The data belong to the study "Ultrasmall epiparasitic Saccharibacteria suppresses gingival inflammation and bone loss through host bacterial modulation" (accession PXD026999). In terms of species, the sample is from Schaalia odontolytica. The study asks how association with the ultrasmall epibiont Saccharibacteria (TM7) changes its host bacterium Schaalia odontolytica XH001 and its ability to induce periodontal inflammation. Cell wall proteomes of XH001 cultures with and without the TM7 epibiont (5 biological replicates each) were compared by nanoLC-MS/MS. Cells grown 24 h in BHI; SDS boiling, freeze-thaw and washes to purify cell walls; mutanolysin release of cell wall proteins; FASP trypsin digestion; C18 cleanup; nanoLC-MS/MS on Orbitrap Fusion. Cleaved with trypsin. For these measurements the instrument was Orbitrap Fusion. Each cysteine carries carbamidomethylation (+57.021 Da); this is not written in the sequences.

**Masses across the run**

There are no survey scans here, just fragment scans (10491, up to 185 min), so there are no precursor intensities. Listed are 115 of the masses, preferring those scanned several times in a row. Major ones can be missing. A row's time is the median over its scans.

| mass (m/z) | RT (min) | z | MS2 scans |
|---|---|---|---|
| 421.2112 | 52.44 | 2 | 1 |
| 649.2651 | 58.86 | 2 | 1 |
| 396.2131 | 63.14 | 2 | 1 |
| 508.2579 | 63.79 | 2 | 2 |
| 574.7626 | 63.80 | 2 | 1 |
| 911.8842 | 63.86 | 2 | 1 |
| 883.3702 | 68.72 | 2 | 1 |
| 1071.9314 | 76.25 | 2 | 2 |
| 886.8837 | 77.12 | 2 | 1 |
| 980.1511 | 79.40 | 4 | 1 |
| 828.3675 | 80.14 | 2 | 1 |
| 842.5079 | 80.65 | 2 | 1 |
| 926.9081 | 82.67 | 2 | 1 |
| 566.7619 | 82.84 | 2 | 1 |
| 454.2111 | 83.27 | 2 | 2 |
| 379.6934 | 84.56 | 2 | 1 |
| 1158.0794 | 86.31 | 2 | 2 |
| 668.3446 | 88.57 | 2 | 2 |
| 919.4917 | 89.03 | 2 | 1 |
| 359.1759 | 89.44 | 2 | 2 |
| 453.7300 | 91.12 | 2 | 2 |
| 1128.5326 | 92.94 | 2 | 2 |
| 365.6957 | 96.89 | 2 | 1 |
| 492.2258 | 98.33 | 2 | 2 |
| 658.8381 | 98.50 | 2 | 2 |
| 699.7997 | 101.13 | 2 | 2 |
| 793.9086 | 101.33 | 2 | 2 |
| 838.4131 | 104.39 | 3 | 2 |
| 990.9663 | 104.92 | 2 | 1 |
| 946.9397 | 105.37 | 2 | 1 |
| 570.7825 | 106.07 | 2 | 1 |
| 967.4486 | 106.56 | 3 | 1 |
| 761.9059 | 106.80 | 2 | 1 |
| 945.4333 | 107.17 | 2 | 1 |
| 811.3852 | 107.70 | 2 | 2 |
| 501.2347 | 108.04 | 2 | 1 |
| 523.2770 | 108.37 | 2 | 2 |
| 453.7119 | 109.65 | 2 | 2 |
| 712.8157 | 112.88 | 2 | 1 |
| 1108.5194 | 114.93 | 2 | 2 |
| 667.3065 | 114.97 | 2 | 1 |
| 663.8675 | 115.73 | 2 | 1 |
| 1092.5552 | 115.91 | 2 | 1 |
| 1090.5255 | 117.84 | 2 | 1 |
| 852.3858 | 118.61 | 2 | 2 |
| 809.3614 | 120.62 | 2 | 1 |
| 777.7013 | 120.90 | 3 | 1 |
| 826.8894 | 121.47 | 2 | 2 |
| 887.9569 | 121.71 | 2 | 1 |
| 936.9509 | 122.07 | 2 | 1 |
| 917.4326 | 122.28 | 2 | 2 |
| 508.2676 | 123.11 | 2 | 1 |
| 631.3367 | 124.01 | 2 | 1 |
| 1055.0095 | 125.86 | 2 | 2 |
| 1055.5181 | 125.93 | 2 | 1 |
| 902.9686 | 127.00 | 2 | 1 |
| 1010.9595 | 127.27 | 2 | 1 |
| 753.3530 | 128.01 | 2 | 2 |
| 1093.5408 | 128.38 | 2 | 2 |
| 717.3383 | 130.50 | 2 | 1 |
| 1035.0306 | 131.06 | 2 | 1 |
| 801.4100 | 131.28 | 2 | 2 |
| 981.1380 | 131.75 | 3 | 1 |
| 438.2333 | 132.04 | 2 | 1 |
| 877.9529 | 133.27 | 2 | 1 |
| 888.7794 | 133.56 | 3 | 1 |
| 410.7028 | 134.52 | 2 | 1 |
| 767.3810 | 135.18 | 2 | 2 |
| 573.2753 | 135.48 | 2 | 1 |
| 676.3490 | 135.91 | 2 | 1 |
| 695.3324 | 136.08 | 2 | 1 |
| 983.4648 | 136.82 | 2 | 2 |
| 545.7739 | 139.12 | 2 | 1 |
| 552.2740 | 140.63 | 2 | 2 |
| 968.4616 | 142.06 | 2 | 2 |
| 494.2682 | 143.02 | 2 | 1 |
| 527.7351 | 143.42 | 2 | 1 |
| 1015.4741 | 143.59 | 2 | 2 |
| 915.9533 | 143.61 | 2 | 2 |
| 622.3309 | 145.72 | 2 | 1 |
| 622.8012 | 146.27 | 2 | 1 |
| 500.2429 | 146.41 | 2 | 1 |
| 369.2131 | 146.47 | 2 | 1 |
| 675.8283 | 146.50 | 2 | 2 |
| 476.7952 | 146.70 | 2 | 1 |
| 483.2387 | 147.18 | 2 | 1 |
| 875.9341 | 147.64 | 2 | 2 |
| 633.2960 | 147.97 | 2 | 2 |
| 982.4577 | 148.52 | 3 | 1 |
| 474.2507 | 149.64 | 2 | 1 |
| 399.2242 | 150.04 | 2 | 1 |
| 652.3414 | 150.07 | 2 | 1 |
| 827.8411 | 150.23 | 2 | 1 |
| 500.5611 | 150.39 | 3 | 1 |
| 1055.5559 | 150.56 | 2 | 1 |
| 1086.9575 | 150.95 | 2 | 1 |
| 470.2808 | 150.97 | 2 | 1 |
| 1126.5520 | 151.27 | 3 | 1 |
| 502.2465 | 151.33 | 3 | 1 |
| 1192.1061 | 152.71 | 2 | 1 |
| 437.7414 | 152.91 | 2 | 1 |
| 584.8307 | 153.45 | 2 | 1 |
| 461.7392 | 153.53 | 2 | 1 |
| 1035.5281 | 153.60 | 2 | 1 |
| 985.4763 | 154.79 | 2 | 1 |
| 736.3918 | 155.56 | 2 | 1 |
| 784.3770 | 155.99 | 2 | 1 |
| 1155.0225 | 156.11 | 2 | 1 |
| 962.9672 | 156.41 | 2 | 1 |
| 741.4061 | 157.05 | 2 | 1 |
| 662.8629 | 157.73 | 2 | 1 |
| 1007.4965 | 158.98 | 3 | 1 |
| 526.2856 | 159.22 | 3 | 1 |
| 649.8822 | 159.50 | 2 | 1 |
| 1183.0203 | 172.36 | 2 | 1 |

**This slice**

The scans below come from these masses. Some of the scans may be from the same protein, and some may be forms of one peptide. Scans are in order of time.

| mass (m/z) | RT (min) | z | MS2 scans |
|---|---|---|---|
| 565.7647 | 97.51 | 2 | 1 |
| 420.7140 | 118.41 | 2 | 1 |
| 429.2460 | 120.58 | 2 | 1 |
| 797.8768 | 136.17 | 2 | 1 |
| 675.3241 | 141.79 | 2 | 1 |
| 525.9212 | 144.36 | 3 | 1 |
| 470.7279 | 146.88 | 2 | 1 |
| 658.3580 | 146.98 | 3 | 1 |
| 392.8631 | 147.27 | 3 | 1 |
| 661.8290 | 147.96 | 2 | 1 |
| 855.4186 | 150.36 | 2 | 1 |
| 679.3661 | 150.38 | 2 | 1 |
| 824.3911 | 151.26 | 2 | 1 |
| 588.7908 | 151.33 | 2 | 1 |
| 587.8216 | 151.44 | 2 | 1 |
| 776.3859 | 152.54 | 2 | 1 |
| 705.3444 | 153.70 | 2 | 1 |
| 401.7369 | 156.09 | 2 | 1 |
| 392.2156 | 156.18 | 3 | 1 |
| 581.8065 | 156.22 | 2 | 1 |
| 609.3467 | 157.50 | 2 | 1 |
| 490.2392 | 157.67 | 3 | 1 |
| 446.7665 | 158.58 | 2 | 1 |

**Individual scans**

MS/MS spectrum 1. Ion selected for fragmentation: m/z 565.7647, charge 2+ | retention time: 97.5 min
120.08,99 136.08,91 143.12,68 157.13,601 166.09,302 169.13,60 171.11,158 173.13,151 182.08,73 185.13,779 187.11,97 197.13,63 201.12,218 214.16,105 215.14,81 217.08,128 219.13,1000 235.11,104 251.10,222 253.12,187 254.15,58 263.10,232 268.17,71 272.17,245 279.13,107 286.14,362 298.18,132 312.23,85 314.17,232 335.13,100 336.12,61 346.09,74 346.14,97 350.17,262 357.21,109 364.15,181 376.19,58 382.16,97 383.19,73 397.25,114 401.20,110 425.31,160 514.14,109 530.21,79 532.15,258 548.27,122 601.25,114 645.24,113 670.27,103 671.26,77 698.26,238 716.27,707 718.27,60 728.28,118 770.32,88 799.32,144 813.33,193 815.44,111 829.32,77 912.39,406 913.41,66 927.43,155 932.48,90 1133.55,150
Fragment assignments:
  219.13 y2 +TV
  185.13 b2 +AL
  601.25 b6
  716.27 b7 +D
  813.33 b8 +P
  912.39 b9 +V
  201.12 y2-H2O
  397.25 y4-H2O
  698.26 b7-H2O
  157.13 a2
  298.18 internal-PVT
  346.09 internal-DDD
Suggested sequence: ALGEDDDPVTV 98%

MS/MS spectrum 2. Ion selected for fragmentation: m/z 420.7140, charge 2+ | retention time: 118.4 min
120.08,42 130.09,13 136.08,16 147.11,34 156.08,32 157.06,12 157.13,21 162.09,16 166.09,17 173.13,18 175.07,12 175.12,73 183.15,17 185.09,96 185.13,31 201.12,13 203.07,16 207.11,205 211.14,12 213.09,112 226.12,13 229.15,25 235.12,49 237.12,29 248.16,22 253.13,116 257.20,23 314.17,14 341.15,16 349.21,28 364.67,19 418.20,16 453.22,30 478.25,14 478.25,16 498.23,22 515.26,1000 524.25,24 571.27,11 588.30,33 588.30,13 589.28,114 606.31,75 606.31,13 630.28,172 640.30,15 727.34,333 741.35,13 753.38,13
Fragment assignments:
  175.12 y1 +R
  418.20 y3 +QD
  515.26 y4 +P
  630.28 y5 +D
  727.34 y6 +P
  211.14 b2 +IP
  498.23 y4-NH3
  183.15 a2
  185.09 internal-PD-CO
  213.09 internal-PD
  226.12 internal-PQ
  341.15 internal-DPQ
Suggested sequence: IPDPQDR 99%

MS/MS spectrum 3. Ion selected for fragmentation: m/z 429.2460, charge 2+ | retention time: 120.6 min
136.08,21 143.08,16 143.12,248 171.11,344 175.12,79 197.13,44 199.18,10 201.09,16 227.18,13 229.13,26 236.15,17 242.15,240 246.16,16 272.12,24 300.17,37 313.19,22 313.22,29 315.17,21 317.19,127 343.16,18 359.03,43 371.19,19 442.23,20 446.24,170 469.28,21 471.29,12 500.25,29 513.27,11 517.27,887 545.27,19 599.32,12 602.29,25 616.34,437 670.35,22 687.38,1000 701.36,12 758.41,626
Fragment assignments:
  175.12 y1 +R
  246.16 y2 +A
  317.19 y3 +A
  446.24 y4 +E
  517.27 y5 +A
  616.34 y6 +V
  687.38 y7 +A
  758.41 y8 +A
  171.11 b2 +VA
  242.15 b3 +A
  229.13 y2-NH3
  300.17 y3-NH3
  500.25 y5-NH3
  599.32 y6-NH3
  670.35 y7-NH3
  371.19 y8-NH3 2+
  143.12 a2
  143.08 internal-AA
  201.09 internal-AE
  272.12 internal-AEA
  313.19 internal-AAVA
  343.16 internal-AEAA
Suggested sequence: VAAVAEAAR 99%

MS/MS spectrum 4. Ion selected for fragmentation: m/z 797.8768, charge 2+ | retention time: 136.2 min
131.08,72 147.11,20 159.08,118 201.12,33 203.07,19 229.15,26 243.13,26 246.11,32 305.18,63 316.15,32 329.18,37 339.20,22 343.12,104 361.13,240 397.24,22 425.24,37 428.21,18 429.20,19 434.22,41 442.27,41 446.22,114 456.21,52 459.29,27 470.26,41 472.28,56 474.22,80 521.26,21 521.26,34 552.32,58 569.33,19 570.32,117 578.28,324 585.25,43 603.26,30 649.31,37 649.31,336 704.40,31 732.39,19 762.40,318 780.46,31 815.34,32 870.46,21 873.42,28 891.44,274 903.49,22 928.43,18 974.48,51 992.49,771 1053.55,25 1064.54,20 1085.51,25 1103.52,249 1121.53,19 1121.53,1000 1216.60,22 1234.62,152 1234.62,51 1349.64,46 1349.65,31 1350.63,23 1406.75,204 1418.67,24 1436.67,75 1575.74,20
Fragment assignments:
  147.11 y1 +K
  305.18 y3 +GT
  434.22 y4 +E
  521.26 y5 +S
  578.28 y6 +G
  649.31 y7 +A
  762.40 y8 +L
  891.44 y9 +E
  446.22 y9 2+
  992.49 y10 +T
  1121.53 y11 +E
  1234.62 y12 +I
  1349.64 y13 +D
  1436.67 y14 +S
  159.08 b2 +SA
  246.11 b3 +S
  361.13 b4 +D
  474.22 b5 +I
  603.26 b6 +E
  873.42 y9-H2O
  974.48 y10-H2O
  1103.52 y11-H2O
  1216.60 y12-H2O
  1418.67 y14-H2O
  343.12 b4-H2O
  456.21 b5-H2O
  585.25 b6-H2O
  815.34 b8-H2O
  928.43 b9-H2O
  131.08 a2
  203.07 internal-SD
  243.13 internal-IE
  316.15 internal-SDI
  329.18 internal-LAGS
Suggested sequence: SASDIETELAGSEGTK 99%

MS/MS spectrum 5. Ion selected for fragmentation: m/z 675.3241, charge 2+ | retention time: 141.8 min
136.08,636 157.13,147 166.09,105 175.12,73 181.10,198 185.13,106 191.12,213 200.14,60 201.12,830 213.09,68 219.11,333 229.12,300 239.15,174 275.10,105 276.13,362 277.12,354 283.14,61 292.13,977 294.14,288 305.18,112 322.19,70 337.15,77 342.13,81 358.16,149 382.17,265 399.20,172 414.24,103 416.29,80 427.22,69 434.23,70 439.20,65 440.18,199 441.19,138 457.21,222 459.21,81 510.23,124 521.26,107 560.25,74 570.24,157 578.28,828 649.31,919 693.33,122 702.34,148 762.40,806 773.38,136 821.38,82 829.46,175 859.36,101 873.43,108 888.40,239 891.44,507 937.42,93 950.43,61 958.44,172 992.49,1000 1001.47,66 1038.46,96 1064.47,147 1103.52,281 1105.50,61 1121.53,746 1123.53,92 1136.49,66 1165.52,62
Against scan 4, the neutral mass is about 245.11 Da lighter. The peaks in common include that scan's y4, y5, y6, y7, y8, y9, y10 and y11. Shifted by that mass: that scan's b5 to 229.12 (b2 here), b6 to 358.16 (b3 here).
Fragment assignments:
  305.18 y3 +GTK
  434.23 y4 +E
  521.26 y5 +S
  578.28 y6 +G
  649.31 y7 +A
  762.40 y8 +L
  891.44 y9 +E
  992.49 y10 +T
  1121.53 y11 +E
  229.12 b2 +DI
  358.16 b3 +E
  459.21 b4 +T
  873.43 y9-H2O
  1103.52 y11-H2O
  441.19 b4-H2O
  570.24 b5-H2O
  201.12 a2
  157.13 internal-LA-CO
  185.13 internal-LA
Suggested sequence: DIETELAGSEGTK 99%

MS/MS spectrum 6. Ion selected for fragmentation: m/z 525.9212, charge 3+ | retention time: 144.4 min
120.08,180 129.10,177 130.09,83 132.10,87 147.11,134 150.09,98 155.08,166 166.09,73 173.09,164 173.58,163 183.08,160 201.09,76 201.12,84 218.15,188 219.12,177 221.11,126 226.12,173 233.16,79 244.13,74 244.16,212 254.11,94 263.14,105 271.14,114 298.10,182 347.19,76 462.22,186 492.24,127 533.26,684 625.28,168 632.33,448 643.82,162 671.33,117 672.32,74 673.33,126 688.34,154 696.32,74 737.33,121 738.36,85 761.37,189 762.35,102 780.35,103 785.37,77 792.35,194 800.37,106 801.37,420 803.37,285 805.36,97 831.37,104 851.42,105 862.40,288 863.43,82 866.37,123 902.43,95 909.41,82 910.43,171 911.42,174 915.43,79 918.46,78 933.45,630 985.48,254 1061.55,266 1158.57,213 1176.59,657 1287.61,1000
Fragment assignments:
  147.11 y1 +K
  218.15 y2 +A
  347.19 y3 +E
  462.22 y4 +D
  533.26 y5 +A
  632.33 y6 +V
  761.37 y7 +E
  862.40 y8 +T
  933.45 y9 +A
  1061.55 y10 +K
  1176.59 y11 +D
  688.34 y13 2+ +AQ
  201.09 b2 +EA
  129.10 y1-H2O
  130.09 y1-NH3
  201.12 y2-NH3
  915.43 y9-H2O
  1158.57 y11-H2O
  1287.61 y12-NH3
  643.82 y12-H2O 2+
  183.08 b2-H2O
  254.11 b3-H2O
  625.28 b6-H2O
  696.32 b7-H2O
  173.09 a2
  244.13 a3
  271.14 internal-AAQ
Suggested sequence: EAAQDKATEVADEAK 99%

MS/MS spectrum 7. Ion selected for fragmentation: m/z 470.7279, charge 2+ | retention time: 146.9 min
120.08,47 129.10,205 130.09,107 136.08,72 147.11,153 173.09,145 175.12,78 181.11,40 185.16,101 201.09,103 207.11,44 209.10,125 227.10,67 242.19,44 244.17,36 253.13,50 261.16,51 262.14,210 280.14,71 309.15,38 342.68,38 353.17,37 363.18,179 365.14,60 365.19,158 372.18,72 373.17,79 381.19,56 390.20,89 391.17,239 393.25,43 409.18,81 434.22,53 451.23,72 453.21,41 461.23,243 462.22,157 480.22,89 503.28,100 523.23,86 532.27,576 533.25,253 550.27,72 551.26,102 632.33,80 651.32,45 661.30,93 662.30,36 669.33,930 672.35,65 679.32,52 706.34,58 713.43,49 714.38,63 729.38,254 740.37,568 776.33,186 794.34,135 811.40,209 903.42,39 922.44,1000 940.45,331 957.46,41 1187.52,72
Fragment assignments:
  147.11 y1 +K
  262.14 y2 +D
  390.20 y3 +Q
  461.23 y4 +A
  532.27 y5 +A
  669.33 y6 +H
  740.37 y7 +A
  811.40 y8 +A
  201.09 b2 +EA
  409.18 b4 +AH
  480.22 b5 +A
  551.26 b6 +A
  679.32 b7 +Q
  794.34 b8 +D
  129.10 y1-H2O
  130.09 y1-NH3
  372.18 y3-H2O
  373.17 y3-NH3
  651.32 y6-H2O
  391.17 b4-H2O
  533.25 b6-H2O
  661.30 b7-H2O
  662.30 b7-NH3
  776.33 b8-H2O
  173.09 a2
  381.19 a4
  462.22 parent-NH3 2+
  940.45 parent
  181.11 internal-AH-CO
  209.10 internal-AH
  280.14 internal-AAH
Suggested sequence: EAAHAAQDK 99%

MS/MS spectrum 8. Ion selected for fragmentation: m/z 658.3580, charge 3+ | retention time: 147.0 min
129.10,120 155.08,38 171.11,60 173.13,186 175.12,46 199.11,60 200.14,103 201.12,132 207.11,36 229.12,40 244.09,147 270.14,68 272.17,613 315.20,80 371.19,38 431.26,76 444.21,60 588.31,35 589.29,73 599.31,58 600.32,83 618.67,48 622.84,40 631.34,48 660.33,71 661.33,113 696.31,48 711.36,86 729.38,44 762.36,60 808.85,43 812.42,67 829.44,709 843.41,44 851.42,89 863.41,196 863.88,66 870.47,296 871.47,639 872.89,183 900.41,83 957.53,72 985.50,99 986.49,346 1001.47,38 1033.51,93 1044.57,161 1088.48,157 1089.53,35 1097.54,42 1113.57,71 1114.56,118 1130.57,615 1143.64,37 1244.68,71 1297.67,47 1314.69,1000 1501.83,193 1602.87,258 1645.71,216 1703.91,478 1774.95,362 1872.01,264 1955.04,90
Fragment assignments:
  315.20 y3 +PAK
  631.34 y7
  829.44 y9 +PT
  957.53 y10 +K
  1044.57 y11 +S
  1143.64 y12 +V
  1244.68 y13 +T
  622.84 y13 2+
  1501.83 y16 +GTV
  1602.87 y17 +T
  1703.91 y18 +T
  1774.95 y19 +A
  1872.01 y20 +P
  199.11 b2 +TP
  270.14 b3 +A
  371.19 b4 +T
  729.38 b8
  129.10 y1-H2O
  200.14 y2-H2O
  201.12 y2-NH3
  711.36 b8-H2O
  812.42 b9-H2O
  171.11 a2
  444.21 internal-PTASS
Suggested sequence: TPATTGTVTVSKPTASSAPAK 99%

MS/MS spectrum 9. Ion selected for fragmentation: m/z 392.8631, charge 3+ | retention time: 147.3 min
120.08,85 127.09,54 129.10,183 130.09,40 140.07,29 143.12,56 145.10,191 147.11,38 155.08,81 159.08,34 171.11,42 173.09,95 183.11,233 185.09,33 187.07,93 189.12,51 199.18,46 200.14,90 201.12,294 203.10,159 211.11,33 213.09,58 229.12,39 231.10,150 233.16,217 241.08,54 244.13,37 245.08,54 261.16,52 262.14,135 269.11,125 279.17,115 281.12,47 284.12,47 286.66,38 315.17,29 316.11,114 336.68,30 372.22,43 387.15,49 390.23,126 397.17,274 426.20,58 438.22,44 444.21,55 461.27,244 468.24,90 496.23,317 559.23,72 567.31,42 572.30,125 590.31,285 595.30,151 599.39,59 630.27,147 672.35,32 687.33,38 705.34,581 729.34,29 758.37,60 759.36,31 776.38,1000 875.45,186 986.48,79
Fragment assignments:
  147.11 y1 +K
  262.14 y2 +D
  390.23 y3 +K
  461.27 y4 +A
  590.31 y5 +E
  705.34 y6 +D
  776.38 y7 +A
  875.45 y8 +V
  438.22 y8 2+
  173.09 b2 +AT
  129.10 y1-H2O
  130.09 y1-NH3
  244.13 y2-H2O
  372.22 y3-H2O
  572.30 y5-H2O
  286.66 y5-H2O 2+
  687.33 y6-H2O
  758.37 y7-H2O
  986.48 y9-H2O
  155.08 b2-H2O
  284.12 b3-H2O
  145.10 a2
  143.12 internal-VA-CO
  159.08 internal-AD-CO
  171.11 internal-VA
  187.07 internal-AD
  200.14 internal-AK
  201.12 internal-EV-CO
  203.10 internal-TE-CO
  211.11 internal-EV-H2O
  213.09 internal-TE-H2O
  229.12 internal-EV
  231.10 internal-TE
  245.08 internal-DE
  315.17 internal-AKD
  316.11 internal-ADE
  387.15 internal-ADEA
  444.21 internal-DEAK
Suggested sequence: ATEVADEAKDK 99%

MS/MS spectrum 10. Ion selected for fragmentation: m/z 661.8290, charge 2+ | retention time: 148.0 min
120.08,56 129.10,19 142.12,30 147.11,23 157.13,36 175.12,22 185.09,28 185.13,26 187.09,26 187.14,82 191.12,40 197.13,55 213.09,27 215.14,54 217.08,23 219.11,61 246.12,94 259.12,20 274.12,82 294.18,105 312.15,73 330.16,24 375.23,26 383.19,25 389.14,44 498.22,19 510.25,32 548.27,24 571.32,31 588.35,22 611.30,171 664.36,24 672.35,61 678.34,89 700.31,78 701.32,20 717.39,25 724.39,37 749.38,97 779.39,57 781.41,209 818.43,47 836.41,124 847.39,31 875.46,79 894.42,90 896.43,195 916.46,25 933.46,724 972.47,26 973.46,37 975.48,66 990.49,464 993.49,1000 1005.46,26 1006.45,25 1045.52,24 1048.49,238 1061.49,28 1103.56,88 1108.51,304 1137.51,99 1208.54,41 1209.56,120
Fragment assignments:
  147.11 y1 +K
  294.18 y2 +F
  510.25 y4 +TD
  611.30 y5 +T
  781.41 y7 +GI
  896.43 y8 +D
  993.49 y9 +P
  1108.51 y10 +D
  1209.56 y11 +T
  215.14 b2 +LT
  330.16 b3 +D
  129.10 y1-H2O
  975.48 y9-H2O
  197.13 b2-H2O
  312.15 b3-H2O
  187.14 a2
  185.09 internal-DP-CO
  213.09 internal-DP
  217.08 internal-TD
  383.19 internal-PDGI
  120.08 immonium F
Suggested sequence: LTDPDGITTDFK 99%

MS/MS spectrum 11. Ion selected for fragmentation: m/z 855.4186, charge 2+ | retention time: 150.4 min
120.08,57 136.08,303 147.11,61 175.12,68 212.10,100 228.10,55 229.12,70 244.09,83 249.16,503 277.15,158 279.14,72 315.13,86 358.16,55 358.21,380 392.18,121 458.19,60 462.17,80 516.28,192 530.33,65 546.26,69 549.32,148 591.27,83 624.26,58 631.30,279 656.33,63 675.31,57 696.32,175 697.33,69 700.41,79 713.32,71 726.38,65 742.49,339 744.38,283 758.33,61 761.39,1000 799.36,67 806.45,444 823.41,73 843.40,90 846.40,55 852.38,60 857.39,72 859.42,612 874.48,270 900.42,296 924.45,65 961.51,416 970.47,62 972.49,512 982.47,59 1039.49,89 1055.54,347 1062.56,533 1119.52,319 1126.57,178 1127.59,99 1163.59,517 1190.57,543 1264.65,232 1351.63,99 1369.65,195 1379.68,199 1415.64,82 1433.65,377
Fragment assignments:
  175.12 y1 +R
  549.32 y4 +NFI
  761.39 y6 +PD
  874.48 y7 +L
  961.51 y8 +S
  1062.56 y9 +T
  1163.59 y10 +T
  1264.65 y11 +T
  1379.68 y12 +D
  212.10 b3-H2O
  120.08 immonium F
Suggested sequence: ASATDTTTSLPDNFIR 99%

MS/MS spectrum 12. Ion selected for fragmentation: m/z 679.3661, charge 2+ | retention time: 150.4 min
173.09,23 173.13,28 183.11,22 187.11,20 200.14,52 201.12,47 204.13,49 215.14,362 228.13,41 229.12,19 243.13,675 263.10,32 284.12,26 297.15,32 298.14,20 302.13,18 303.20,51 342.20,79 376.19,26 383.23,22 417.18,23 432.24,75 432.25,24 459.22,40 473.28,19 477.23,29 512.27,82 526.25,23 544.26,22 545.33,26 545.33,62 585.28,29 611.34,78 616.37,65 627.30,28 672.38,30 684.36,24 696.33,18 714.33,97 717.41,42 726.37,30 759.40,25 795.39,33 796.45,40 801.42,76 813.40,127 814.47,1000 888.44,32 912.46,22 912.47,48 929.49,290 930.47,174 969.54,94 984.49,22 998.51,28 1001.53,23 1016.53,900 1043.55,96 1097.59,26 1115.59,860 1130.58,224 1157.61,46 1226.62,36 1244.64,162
Fragment assignments:
  204.13 y2 +GK
  303.20 y3 +V
  432.25 y4 +E
  545.33 y5 +L
  616.37 y6 +A
  717.41 y7 +T
  814.47 y8 +P
  929.49 y9 +D
  1016.53 y10 +S
  1115.59 y11 +V
  1244.64 y12 +E
  243.13 b2 +IE
  342.20 b3 +V
  544.26 b5 +SD
  813.40 b8 +PTA
  187.11 y2-NH3
  796.45 y8-H2O
  912.47 y9-NH3
  998.51 y10-H2O
  1097.59 y11-H2O
  1226.62 y12-H2O
  526.25 b5-H2O
  795.39 b8-H2O
  215.14 a2
  173.09 internal-TA
  201.12 internal-EV-CO
  229.12 internal-EV
  284.12 internal-VSD-H2O
  302.13 internal-VSD
  383.23 internal-PTAL
  512.27 internal-PTALE
  611.34 internal-PTALEV
Suggested sequence: IEVSDPTALEVGK 99%

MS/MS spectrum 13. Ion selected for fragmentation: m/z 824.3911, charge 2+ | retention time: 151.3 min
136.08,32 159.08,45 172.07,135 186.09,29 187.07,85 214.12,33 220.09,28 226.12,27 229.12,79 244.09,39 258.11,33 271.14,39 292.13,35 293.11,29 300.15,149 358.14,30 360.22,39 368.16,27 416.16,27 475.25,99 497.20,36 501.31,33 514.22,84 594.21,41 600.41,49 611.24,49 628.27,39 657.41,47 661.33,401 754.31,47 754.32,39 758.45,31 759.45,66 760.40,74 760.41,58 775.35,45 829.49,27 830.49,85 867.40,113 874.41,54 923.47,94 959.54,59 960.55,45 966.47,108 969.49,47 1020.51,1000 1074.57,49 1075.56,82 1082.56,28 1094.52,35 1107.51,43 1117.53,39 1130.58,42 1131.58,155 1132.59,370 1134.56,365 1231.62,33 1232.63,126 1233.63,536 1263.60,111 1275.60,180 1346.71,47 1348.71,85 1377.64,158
Fragment assignments:
  360.22 y3 +NVK
  475.25 y4 +D
  661.33 y5 +W
  760.40 y6 +V
  923.47 y7 +Y
  1020.51 y8 +P
  1134.56 y9 +N
  1263.60 y10 +E
  1377.64 y11 +N
  172.07 b2 +GN
  271.14 b3 +V
  514.22 b5 +NE
  628.27 b6 +N
  1117.53 y9-NH3
  368.16 b4-NH3
  497.20 b5-NH3
  611.24 b6-NH3
  214.12 internal-NV
  244.09 internal-NE
  358.14 internal-NEN
  416.16 internal-WDN
  775.35 internal-PYVWDN
  136.08 immonium Y
Suggested sequence: GNVNENPYVWDNVK 99%

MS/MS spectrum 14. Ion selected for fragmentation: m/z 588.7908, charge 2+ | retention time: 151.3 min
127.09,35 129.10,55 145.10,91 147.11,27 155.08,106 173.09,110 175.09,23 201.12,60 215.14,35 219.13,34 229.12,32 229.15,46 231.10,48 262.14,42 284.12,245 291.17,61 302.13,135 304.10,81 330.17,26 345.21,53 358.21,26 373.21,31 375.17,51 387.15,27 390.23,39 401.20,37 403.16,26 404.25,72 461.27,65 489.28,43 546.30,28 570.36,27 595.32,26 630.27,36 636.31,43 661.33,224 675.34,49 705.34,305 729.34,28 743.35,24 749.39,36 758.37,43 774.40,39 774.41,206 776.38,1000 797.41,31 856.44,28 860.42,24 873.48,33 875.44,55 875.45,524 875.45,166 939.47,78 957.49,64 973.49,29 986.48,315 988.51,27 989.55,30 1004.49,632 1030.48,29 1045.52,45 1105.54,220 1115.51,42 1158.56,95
Same neutral mass as scan 9, at another charge, but 4 min later. The peaks in common include scan 9's b2, y1, y2, y3, y4, y6, y7 and y8.
Fragment assignments:
  147.11 y1 +K
  262.14 y2 +D
  390.23 y3 +K
  461.27 y4 +A
  705.34 y6 +DE
  776.38 y7 +A
  875.45 y8 +V
  1004.49 y9 +E
  1105.54 y10 +T
  173.09 b2 +AT
  302.13 b3 +E
  401.20 b4 +V
  1030.48 b10
  129.10 y1-H2O
  373.21 y3-NH3
  758.37 y7-H2O
  986.48 y9-H2O
  155.08 b2-H2O
  284.12 b3-H2O
  145.10 a2
  201.12 internal-EV-CO
  229.12 internal-EV
  231.10 internal-TE
  330.17 internal-TEV
  387.15 internal-ADEA
Suggested sequence: ATEVADEAKDK 99%

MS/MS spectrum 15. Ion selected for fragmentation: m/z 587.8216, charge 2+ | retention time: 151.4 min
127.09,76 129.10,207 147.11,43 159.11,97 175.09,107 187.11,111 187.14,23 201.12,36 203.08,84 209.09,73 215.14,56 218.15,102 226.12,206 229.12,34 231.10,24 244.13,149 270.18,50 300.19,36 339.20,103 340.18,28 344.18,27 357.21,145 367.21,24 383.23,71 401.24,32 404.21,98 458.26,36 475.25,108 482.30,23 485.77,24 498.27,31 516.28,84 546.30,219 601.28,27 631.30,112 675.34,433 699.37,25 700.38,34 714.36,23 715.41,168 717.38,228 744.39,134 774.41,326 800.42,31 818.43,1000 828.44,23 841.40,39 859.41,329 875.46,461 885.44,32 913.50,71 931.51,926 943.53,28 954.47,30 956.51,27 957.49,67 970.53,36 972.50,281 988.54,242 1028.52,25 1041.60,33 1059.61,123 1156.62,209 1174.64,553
Fragment assignments:
  147.11 y1 +K
  218.15 y2 +A
  404.21 y4 +GE
  475.25 y5 +A
  717.38 y7 +EL
  818.43 y8 +T
  931.51 y9 +L
  1059.61 y10 +K
  244.13 b2 +DK
  357.21 b3 +L
  458.26 b4 +T
  700.38 b6 +EL
  957.49 b9 +AGE
  1028.52 b10 +A
  129.10 y1-H2O
  201.12 y2-NH3
  699.37 y7-H2O
  800.42 y8-H2O
  913.50 y9-H2O
  1041.60 y10-H2O
  226.12 b2-H2O
  339.20 b3-H2O
  340.18 b3-NH3
  187.14 internal-LT-CO
  215.14 internal-LT
  231.10 internal-TE
  344.18 internal-LTE
Suggested sequence: DKLTELAGEAK 99%

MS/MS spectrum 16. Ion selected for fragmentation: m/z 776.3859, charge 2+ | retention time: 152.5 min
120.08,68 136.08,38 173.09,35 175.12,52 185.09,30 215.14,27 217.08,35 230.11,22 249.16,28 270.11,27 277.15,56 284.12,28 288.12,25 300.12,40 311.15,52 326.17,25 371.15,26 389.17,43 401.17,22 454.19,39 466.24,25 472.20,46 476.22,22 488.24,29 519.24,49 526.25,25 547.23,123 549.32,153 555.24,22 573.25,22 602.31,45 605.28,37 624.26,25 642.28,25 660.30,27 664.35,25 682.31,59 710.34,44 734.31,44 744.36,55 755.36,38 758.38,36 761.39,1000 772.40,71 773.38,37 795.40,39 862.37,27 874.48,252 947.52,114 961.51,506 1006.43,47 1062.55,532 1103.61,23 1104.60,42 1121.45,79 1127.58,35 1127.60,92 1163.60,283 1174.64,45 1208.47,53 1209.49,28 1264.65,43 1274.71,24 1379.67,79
Compared with scan 11, this peptide measures about 158.07 Da lighter. Recurring here: scan 11's y4, y6, y7, y8, y9, y10, y11 and y12.
Fragment assignments:
  175.12 y1 +R
  549.32 y4 +NFI
  664.35 y5 +D
  761.39 y6 +P
  874.48 y7 +L
  961.51 y8 +S
  1062.55 y9 +T
  1163.60 y10 +T
  1264.65 y11 +T
  1379.67 y12 +D
  173.09 b2 +AT
  288.12 b3 +D
  389.17 b4 +T
  744.36 y6-NH3
  270.11 b3-H2O
  371.15 b4-H2O
  472.20 b5-H2O
  573.25 b6-H2O
  217.08 internal-TD
  326.17 internal-LPD
  120.08 immonium F
Suggested sequence: ATDTTTSLPDNFIR 99%

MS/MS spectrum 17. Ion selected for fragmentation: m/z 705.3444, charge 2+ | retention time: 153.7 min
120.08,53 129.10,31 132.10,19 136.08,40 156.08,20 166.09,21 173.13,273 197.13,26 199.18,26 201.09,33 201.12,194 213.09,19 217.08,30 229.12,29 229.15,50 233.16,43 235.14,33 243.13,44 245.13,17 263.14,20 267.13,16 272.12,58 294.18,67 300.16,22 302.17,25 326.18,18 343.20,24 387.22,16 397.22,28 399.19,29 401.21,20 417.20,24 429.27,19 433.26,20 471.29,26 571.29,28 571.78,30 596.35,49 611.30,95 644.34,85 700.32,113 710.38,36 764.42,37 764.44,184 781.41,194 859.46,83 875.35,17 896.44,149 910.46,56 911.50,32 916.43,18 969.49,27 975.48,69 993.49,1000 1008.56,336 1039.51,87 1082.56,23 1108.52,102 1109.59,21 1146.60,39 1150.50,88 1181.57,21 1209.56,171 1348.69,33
Relative to scan 10, this peptide measures about 87.03 Da heavier. Shared peaks include that scan's y2, y5, y7, y8, y9, y10 and y11. Moved by the same mass: scan 10's b2 to 302.17 (b3 here), b3 to 417.20 (b4 here).
Fragment assignments:
  294.18 y2 +FK
  611.30 y5 +TTD
  781.41 y7 +GI
  896.44 y8 +D
  993.49 y9 +P
  1108.52 y10 +D
  1209.56 y11 +T
  201.12 b2 +SL
  302.17 b3 +T
  417.20 b4 +D
  129.10 y1-H2O
  975.48 y9-H2O
  399.19 b4-H2O
  173.13 a2
  213.09 internal-DP
  217.08 internal-TD
  120.08 immonium F
Suggested sequence: SLTDPDGITTDFK 99%

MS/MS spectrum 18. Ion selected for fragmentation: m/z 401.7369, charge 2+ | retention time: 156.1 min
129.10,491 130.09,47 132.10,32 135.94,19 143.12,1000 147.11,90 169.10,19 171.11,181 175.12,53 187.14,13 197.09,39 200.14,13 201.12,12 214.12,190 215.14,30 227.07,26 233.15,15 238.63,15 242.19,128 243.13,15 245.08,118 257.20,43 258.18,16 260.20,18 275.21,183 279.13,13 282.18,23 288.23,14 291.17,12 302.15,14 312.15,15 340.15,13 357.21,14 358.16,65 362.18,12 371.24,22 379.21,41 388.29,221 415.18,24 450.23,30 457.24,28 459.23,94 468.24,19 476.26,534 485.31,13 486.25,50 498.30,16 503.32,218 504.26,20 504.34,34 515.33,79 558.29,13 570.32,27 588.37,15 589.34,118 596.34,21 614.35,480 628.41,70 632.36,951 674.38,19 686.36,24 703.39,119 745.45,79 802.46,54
Fragment assignments:
  147.11 y1 +K
  275.21 y2 +K
  388.29 y3 +L
  503.32 y4 +D
  632.36 y5 +E
  745.45 y6 +L
  171.11 b2 +GL
  415.18 b4 +ED
  129.10 y1-H2O
  130.09 y1-NH3
  257.20 y2-H2O
  258.18 y2-NH3
  485.31 y4-H2O
  614.35 y5-H2O
  143.12 a2
  802.46 parent
  215.14 internal-LE-CO
  227.07 internal-ED-H2O
  242.19 internal-LK
  243.13 internal-LE
  245.08 internal-ED
  340.15 internal-LED-H2O
  357.21 internal-DLK
  358.16 internal-LED
Suggested sequence: GLEDLKK 99%

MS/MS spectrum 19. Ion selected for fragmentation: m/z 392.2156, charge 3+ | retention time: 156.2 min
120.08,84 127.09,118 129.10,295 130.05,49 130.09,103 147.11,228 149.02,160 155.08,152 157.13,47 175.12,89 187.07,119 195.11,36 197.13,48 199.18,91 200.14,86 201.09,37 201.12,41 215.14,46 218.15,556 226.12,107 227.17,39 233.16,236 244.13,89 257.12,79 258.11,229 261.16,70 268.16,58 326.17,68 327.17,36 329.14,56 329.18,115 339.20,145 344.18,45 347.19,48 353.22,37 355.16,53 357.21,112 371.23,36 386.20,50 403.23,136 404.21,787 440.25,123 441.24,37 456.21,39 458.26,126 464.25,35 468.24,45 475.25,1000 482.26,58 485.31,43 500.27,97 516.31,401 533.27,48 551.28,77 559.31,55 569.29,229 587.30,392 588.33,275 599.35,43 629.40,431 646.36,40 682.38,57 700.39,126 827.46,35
Same neutral mass as scan 15, in a different charge state, but 5 min later. The peaks in common include that scan's b2, b3, b4, b6, y1, y2, y4 and y5.
Fragment assignments:
  147.11 y1 +K
  218.15 y2 +A
  347.19 y3 +E
  404.21 y4 +G
  475.25 y5 +A
  244.13 b2 +DK
  357.21 b3 +L
  458.26 b4 +T
  587.30 b5 +E
  700.39 b6 +L
  129.10 y1-H2O
  130.09 y1-NH3
  200.14 y2-H2O
  201.12 y2-NH3
  329.18 y3-H2O
  386.20 y4-H2O
  226.12 b2-H2O
  339.20 b3-H2O
  440.25 b4-H2O
  569.29 b5-H2O
  682.38 b6-H2O
  559.31 a5
  187.07 internal-GE
  197.13 internal-LT-H2O
  201.09 internal-EA
  215.14 internal-LT
  258.11 internal-AGE
  326.17 internal-LTE-H2O
  329.14 internal-AGEA
  344.18 internal-LTE
Suggested sequence: DKLTELAGEAK 99%

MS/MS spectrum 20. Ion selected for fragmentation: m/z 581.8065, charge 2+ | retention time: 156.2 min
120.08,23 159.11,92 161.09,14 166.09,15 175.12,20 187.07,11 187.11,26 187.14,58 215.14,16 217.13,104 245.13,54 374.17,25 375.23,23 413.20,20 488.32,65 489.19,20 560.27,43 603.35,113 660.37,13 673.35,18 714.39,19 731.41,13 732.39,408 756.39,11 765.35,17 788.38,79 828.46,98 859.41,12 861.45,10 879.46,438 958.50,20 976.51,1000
Fragment assignments:
  175.12 y1 +R
  375.23 y3 +TV
  488.32 y4 +I
  603.35 y5 +D
  732.39 y6 +E
  879.46 y7 +F
  976.51 y8 +P
  187.11 b2 +SV
  560.27 b5 +PFE
  788.38 b7 +DI
  861.45 y7-H2O
  958.50 y8-H2O
  159.11 a2
  187.14 internal-IT-CO
  215.14 internal-IT
  217.13 internal-PF-CO
  245.13 internal-PF
  374.17 internal-PFE
  489.19 internal-PFED
  120.08 immonium F
Suggested sequence: SVPFEDITVR 99%

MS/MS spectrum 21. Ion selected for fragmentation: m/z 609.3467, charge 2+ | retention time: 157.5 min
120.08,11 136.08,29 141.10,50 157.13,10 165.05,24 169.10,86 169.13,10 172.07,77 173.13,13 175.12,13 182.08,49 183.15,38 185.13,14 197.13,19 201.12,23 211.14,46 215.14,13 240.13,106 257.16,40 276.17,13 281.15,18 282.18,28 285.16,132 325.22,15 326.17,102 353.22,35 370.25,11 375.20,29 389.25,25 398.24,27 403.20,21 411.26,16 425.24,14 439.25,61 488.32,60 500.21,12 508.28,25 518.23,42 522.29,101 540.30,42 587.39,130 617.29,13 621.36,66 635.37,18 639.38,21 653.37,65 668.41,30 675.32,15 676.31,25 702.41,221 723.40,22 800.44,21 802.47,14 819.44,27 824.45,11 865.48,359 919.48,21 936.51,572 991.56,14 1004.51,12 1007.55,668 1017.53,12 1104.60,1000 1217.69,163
Fragment assignments:
  175.12 y1 +R
  276.17 y2 +T
  389.25 y3 +L
  488.32 y4 +V
  587.39 y5 +V
  702.41 y6 +D
  865.48 y7 +Y
  936.51 y8 +A
  1007.55 y9 +A
  1104.60 y10 +P
  211.14 b2 +IP
  282.18 b3 +A
  353.22 b4 +A
  919.48 y8-NH3
  183.15 a2
  325.22 a4
  1217.69 parent
  141.10 internal-PA-CO
  169.10 internal-PA
  197.13 internal-LT-H2O
  215.14 internal-LT
  240.13 internal-PAA
  403.20 internal-PAAY
  518.23 internal-PAAYD
  617.29 internal-PAAYDV
  136.08 immonium Y
Suggested sequence: IPAAYDVVLTR 99%

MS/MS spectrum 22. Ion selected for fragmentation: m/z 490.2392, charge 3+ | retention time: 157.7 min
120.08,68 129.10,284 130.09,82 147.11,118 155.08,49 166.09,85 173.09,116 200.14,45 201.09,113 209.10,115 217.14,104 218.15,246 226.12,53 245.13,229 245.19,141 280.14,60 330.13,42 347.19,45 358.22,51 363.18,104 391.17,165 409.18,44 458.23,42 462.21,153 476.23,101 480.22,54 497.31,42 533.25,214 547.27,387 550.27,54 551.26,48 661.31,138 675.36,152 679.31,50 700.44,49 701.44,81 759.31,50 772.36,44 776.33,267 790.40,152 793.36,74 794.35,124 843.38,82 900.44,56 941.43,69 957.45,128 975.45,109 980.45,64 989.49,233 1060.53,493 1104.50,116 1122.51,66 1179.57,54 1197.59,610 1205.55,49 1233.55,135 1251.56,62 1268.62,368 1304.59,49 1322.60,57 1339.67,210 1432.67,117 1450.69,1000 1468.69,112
Against scan 7, this peptide measures about 528.25 Da heavier. Shared peaks include that scan's b2, b4, b5, b6, b7, b8 and y1. Moved by the same mass: that scan's y2 to 790.40 (y7 here), y4 to 989.49 (y9 here), y5 to 1060.53 (y10 here), y6 to 1197.59 (y11 here), y7 to 1268.62 (y12 here).
Fragment assignments:
  147.11 y1 +K
  218.15 y2 +A
  347.19 y3 +E
  476.23 y4 +E
  547.27 y5 +A
  675.36 y6 +K
  790.40 y7 +D
  989.49 y9 +AQ
  1060.53 y10 +A
  1197.59 y11 +H
  1268.62 y12 +A
  1339.67 y13 +A
  201.09 b2 +EA
  409.18 b4 +AH
  480.22 b5 +A
  551.26 b6 +A
  679.31 b7 +Q
  794.35 b8 +D
  1122.51 b11 +KAE
  1251.56 b12 +E
  1322.60 b13 +A
  129.10 y1-H2O
  130.09 y1-NH3
  200.14 y2-H2O
  458.23 y4-H2O
  900.44 y8-H2O
  1179.57 y11-H2O
  391.17 b4-H2O
  462.21 b5-H2O
  533.25 b6-H2O
  661.31 b7-H2O
  776.33 b8-H2O
  975.45 b10-H2O
  1104.50 b11-H2O
  1233.55 b12-H2O
  1304.59 b13-H2O
  173.09 a2
  209.10 internal-AH
  280.14 internal-AAH
  330.13 internal-AEE
Suggested sequence: EAAHAAQDKAEEAK 99%

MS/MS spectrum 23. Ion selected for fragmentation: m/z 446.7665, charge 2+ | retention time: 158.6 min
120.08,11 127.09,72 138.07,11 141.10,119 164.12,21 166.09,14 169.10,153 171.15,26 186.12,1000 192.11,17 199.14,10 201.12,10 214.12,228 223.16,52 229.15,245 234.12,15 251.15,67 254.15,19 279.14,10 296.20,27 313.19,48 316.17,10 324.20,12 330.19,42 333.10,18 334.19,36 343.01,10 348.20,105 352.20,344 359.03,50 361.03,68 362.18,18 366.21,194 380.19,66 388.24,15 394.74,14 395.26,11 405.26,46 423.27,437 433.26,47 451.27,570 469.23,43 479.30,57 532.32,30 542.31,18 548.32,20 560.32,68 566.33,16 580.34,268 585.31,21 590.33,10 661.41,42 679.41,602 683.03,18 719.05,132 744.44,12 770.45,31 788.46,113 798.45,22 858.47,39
Fragment assignments:
  229.15 y2 +PL
  366.21 y3 +H
  479.30 y4 +L
  580.34 y5 +T
  679.41 y6 +V
  214.12 b2 +NV
  313.19 b3 +V
  348.20 y3-H2O
  661.41 y6-H2O
  186.12 a2
  171.15 internal-VV-CO
  199.14 internal-VV
  201.12 internal-VT
  223.16 internal-LH-CO
  251.15 internal-LH
  334.19 internal-TLH-H2O
  352.20 internal-TLH
  451.27 internal-VTLH
Suggested sequence: NVVTLHPL 99%

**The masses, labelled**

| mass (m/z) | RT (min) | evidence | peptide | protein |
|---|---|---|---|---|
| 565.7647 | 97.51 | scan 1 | ALGEDDDPVTV | Lipoprotein (A0A0V8RZ59) |
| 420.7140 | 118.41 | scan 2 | IPDPQDR | LicD family protein (A0A857ABE9) |
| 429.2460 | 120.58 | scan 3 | VAAVAEAAR | rplR |
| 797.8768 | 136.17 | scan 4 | SASDIETELAGSEGTK | rplR |
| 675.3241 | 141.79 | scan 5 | DIETELAGSEGTK | rplR |
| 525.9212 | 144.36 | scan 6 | EAAQDKATEVADEAK | Late embryogenesis abundant protein (A0A0V8RZ52) |
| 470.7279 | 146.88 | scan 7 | EAAHAAQDK | Late embryogenesis abundant protein (A0A0V8RZ52) |
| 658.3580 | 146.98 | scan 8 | TPATTGTVTVSKPTASSAPAK | Collagen-binding protein (A0A0V8RZP8) |
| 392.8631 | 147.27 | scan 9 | ATEVADEAKDK | Late embryogenesis abundant protein (A0A0V8RZ52) |
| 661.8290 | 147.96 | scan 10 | LTDPDGITTDFK | Lipoprotein (A0A0V8RZ59) |
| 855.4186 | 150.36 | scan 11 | ASATDTTTSLPDNFIR | Collagen-binding protein (A0A0V8RZP8) |
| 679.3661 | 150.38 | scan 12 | IEVSDPTALEVGK | Lipoprotein (A0A0V8RZ59) |
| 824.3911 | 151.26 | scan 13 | GNVNENPYVWDNVK | Collagen-binding protein (A0A0V8RZP8) |
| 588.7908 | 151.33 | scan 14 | ATEVADEAKDK | Late embryogenesis abundant protein (A0A0V8RZ52) |
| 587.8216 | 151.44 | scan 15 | DKLTELAGEAK | Late embryogenesis abundant protein (A0A0V8RZ52) |
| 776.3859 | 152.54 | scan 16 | ATDTTTSLPDNFIR | Collagen-binding protein (A0A0V8RZP8) |
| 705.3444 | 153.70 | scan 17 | SLTDPDGITTDFK | Lipoprotein (A0A0V8RZ59) |
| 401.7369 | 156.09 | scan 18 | GLEDLKK | Late embryogenesis abundant protein (A0A0V8RZ52) |
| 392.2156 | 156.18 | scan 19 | DKLTELAGEAK | Late embryogenesis abundant protein (A0A0V8RZ52) |
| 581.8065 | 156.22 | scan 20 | SVPFEDITVR | LicD family protein (A0A857ABE9) |
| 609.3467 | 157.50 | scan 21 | IPAAYDVVLTR | LicD family protein (A0A857ABE9) |
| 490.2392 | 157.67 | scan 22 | EAAHAAQDKAEEAK | Late embryogenesis abundant protein (A0A0V8RZ52) |
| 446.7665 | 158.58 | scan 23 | NVVTLHPL | Lipoprotein (A0A0V8RZ59) |

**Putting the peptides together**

- Scans 1, 10, 12, 17 and 23: 5 peptides of Lipoprotein (APY09_02940, A0A0V8RZ59). These scans cover residues 83-95, 99-106 and 108-131 of its 139 residues.
- Scans 2, 20 and 21: 3 peptides of LicD family protein (FOC40_08730, A0A857ABE9). These scans cover residues 240-260 and 268-274 of its 299 residues.
- Scans 3, 4 and 5: 3 peptides of Large ribosomal subunit protein uL18 (rplR, A0A0V8RY20). These scans cover residues 58-73 and 109-117 of its 123 residues.
- Scans 6, 7, 9, 14, 15, 18, 19 and 22: 6 peptides of Late embryogenesis abundant protein (APY09_02980, A0A0V8RZ52). These scans cover residues 2-8, 30-40 and 45-75 of its 78 residues.
- Scans 8, 11, 13 and 16: 4 peptides of Collagen-binding protein (APY09_03360, A0A0V8RZP8). These scans cover residues 74-89, 385-398 and 517-537 of its 1002 residues.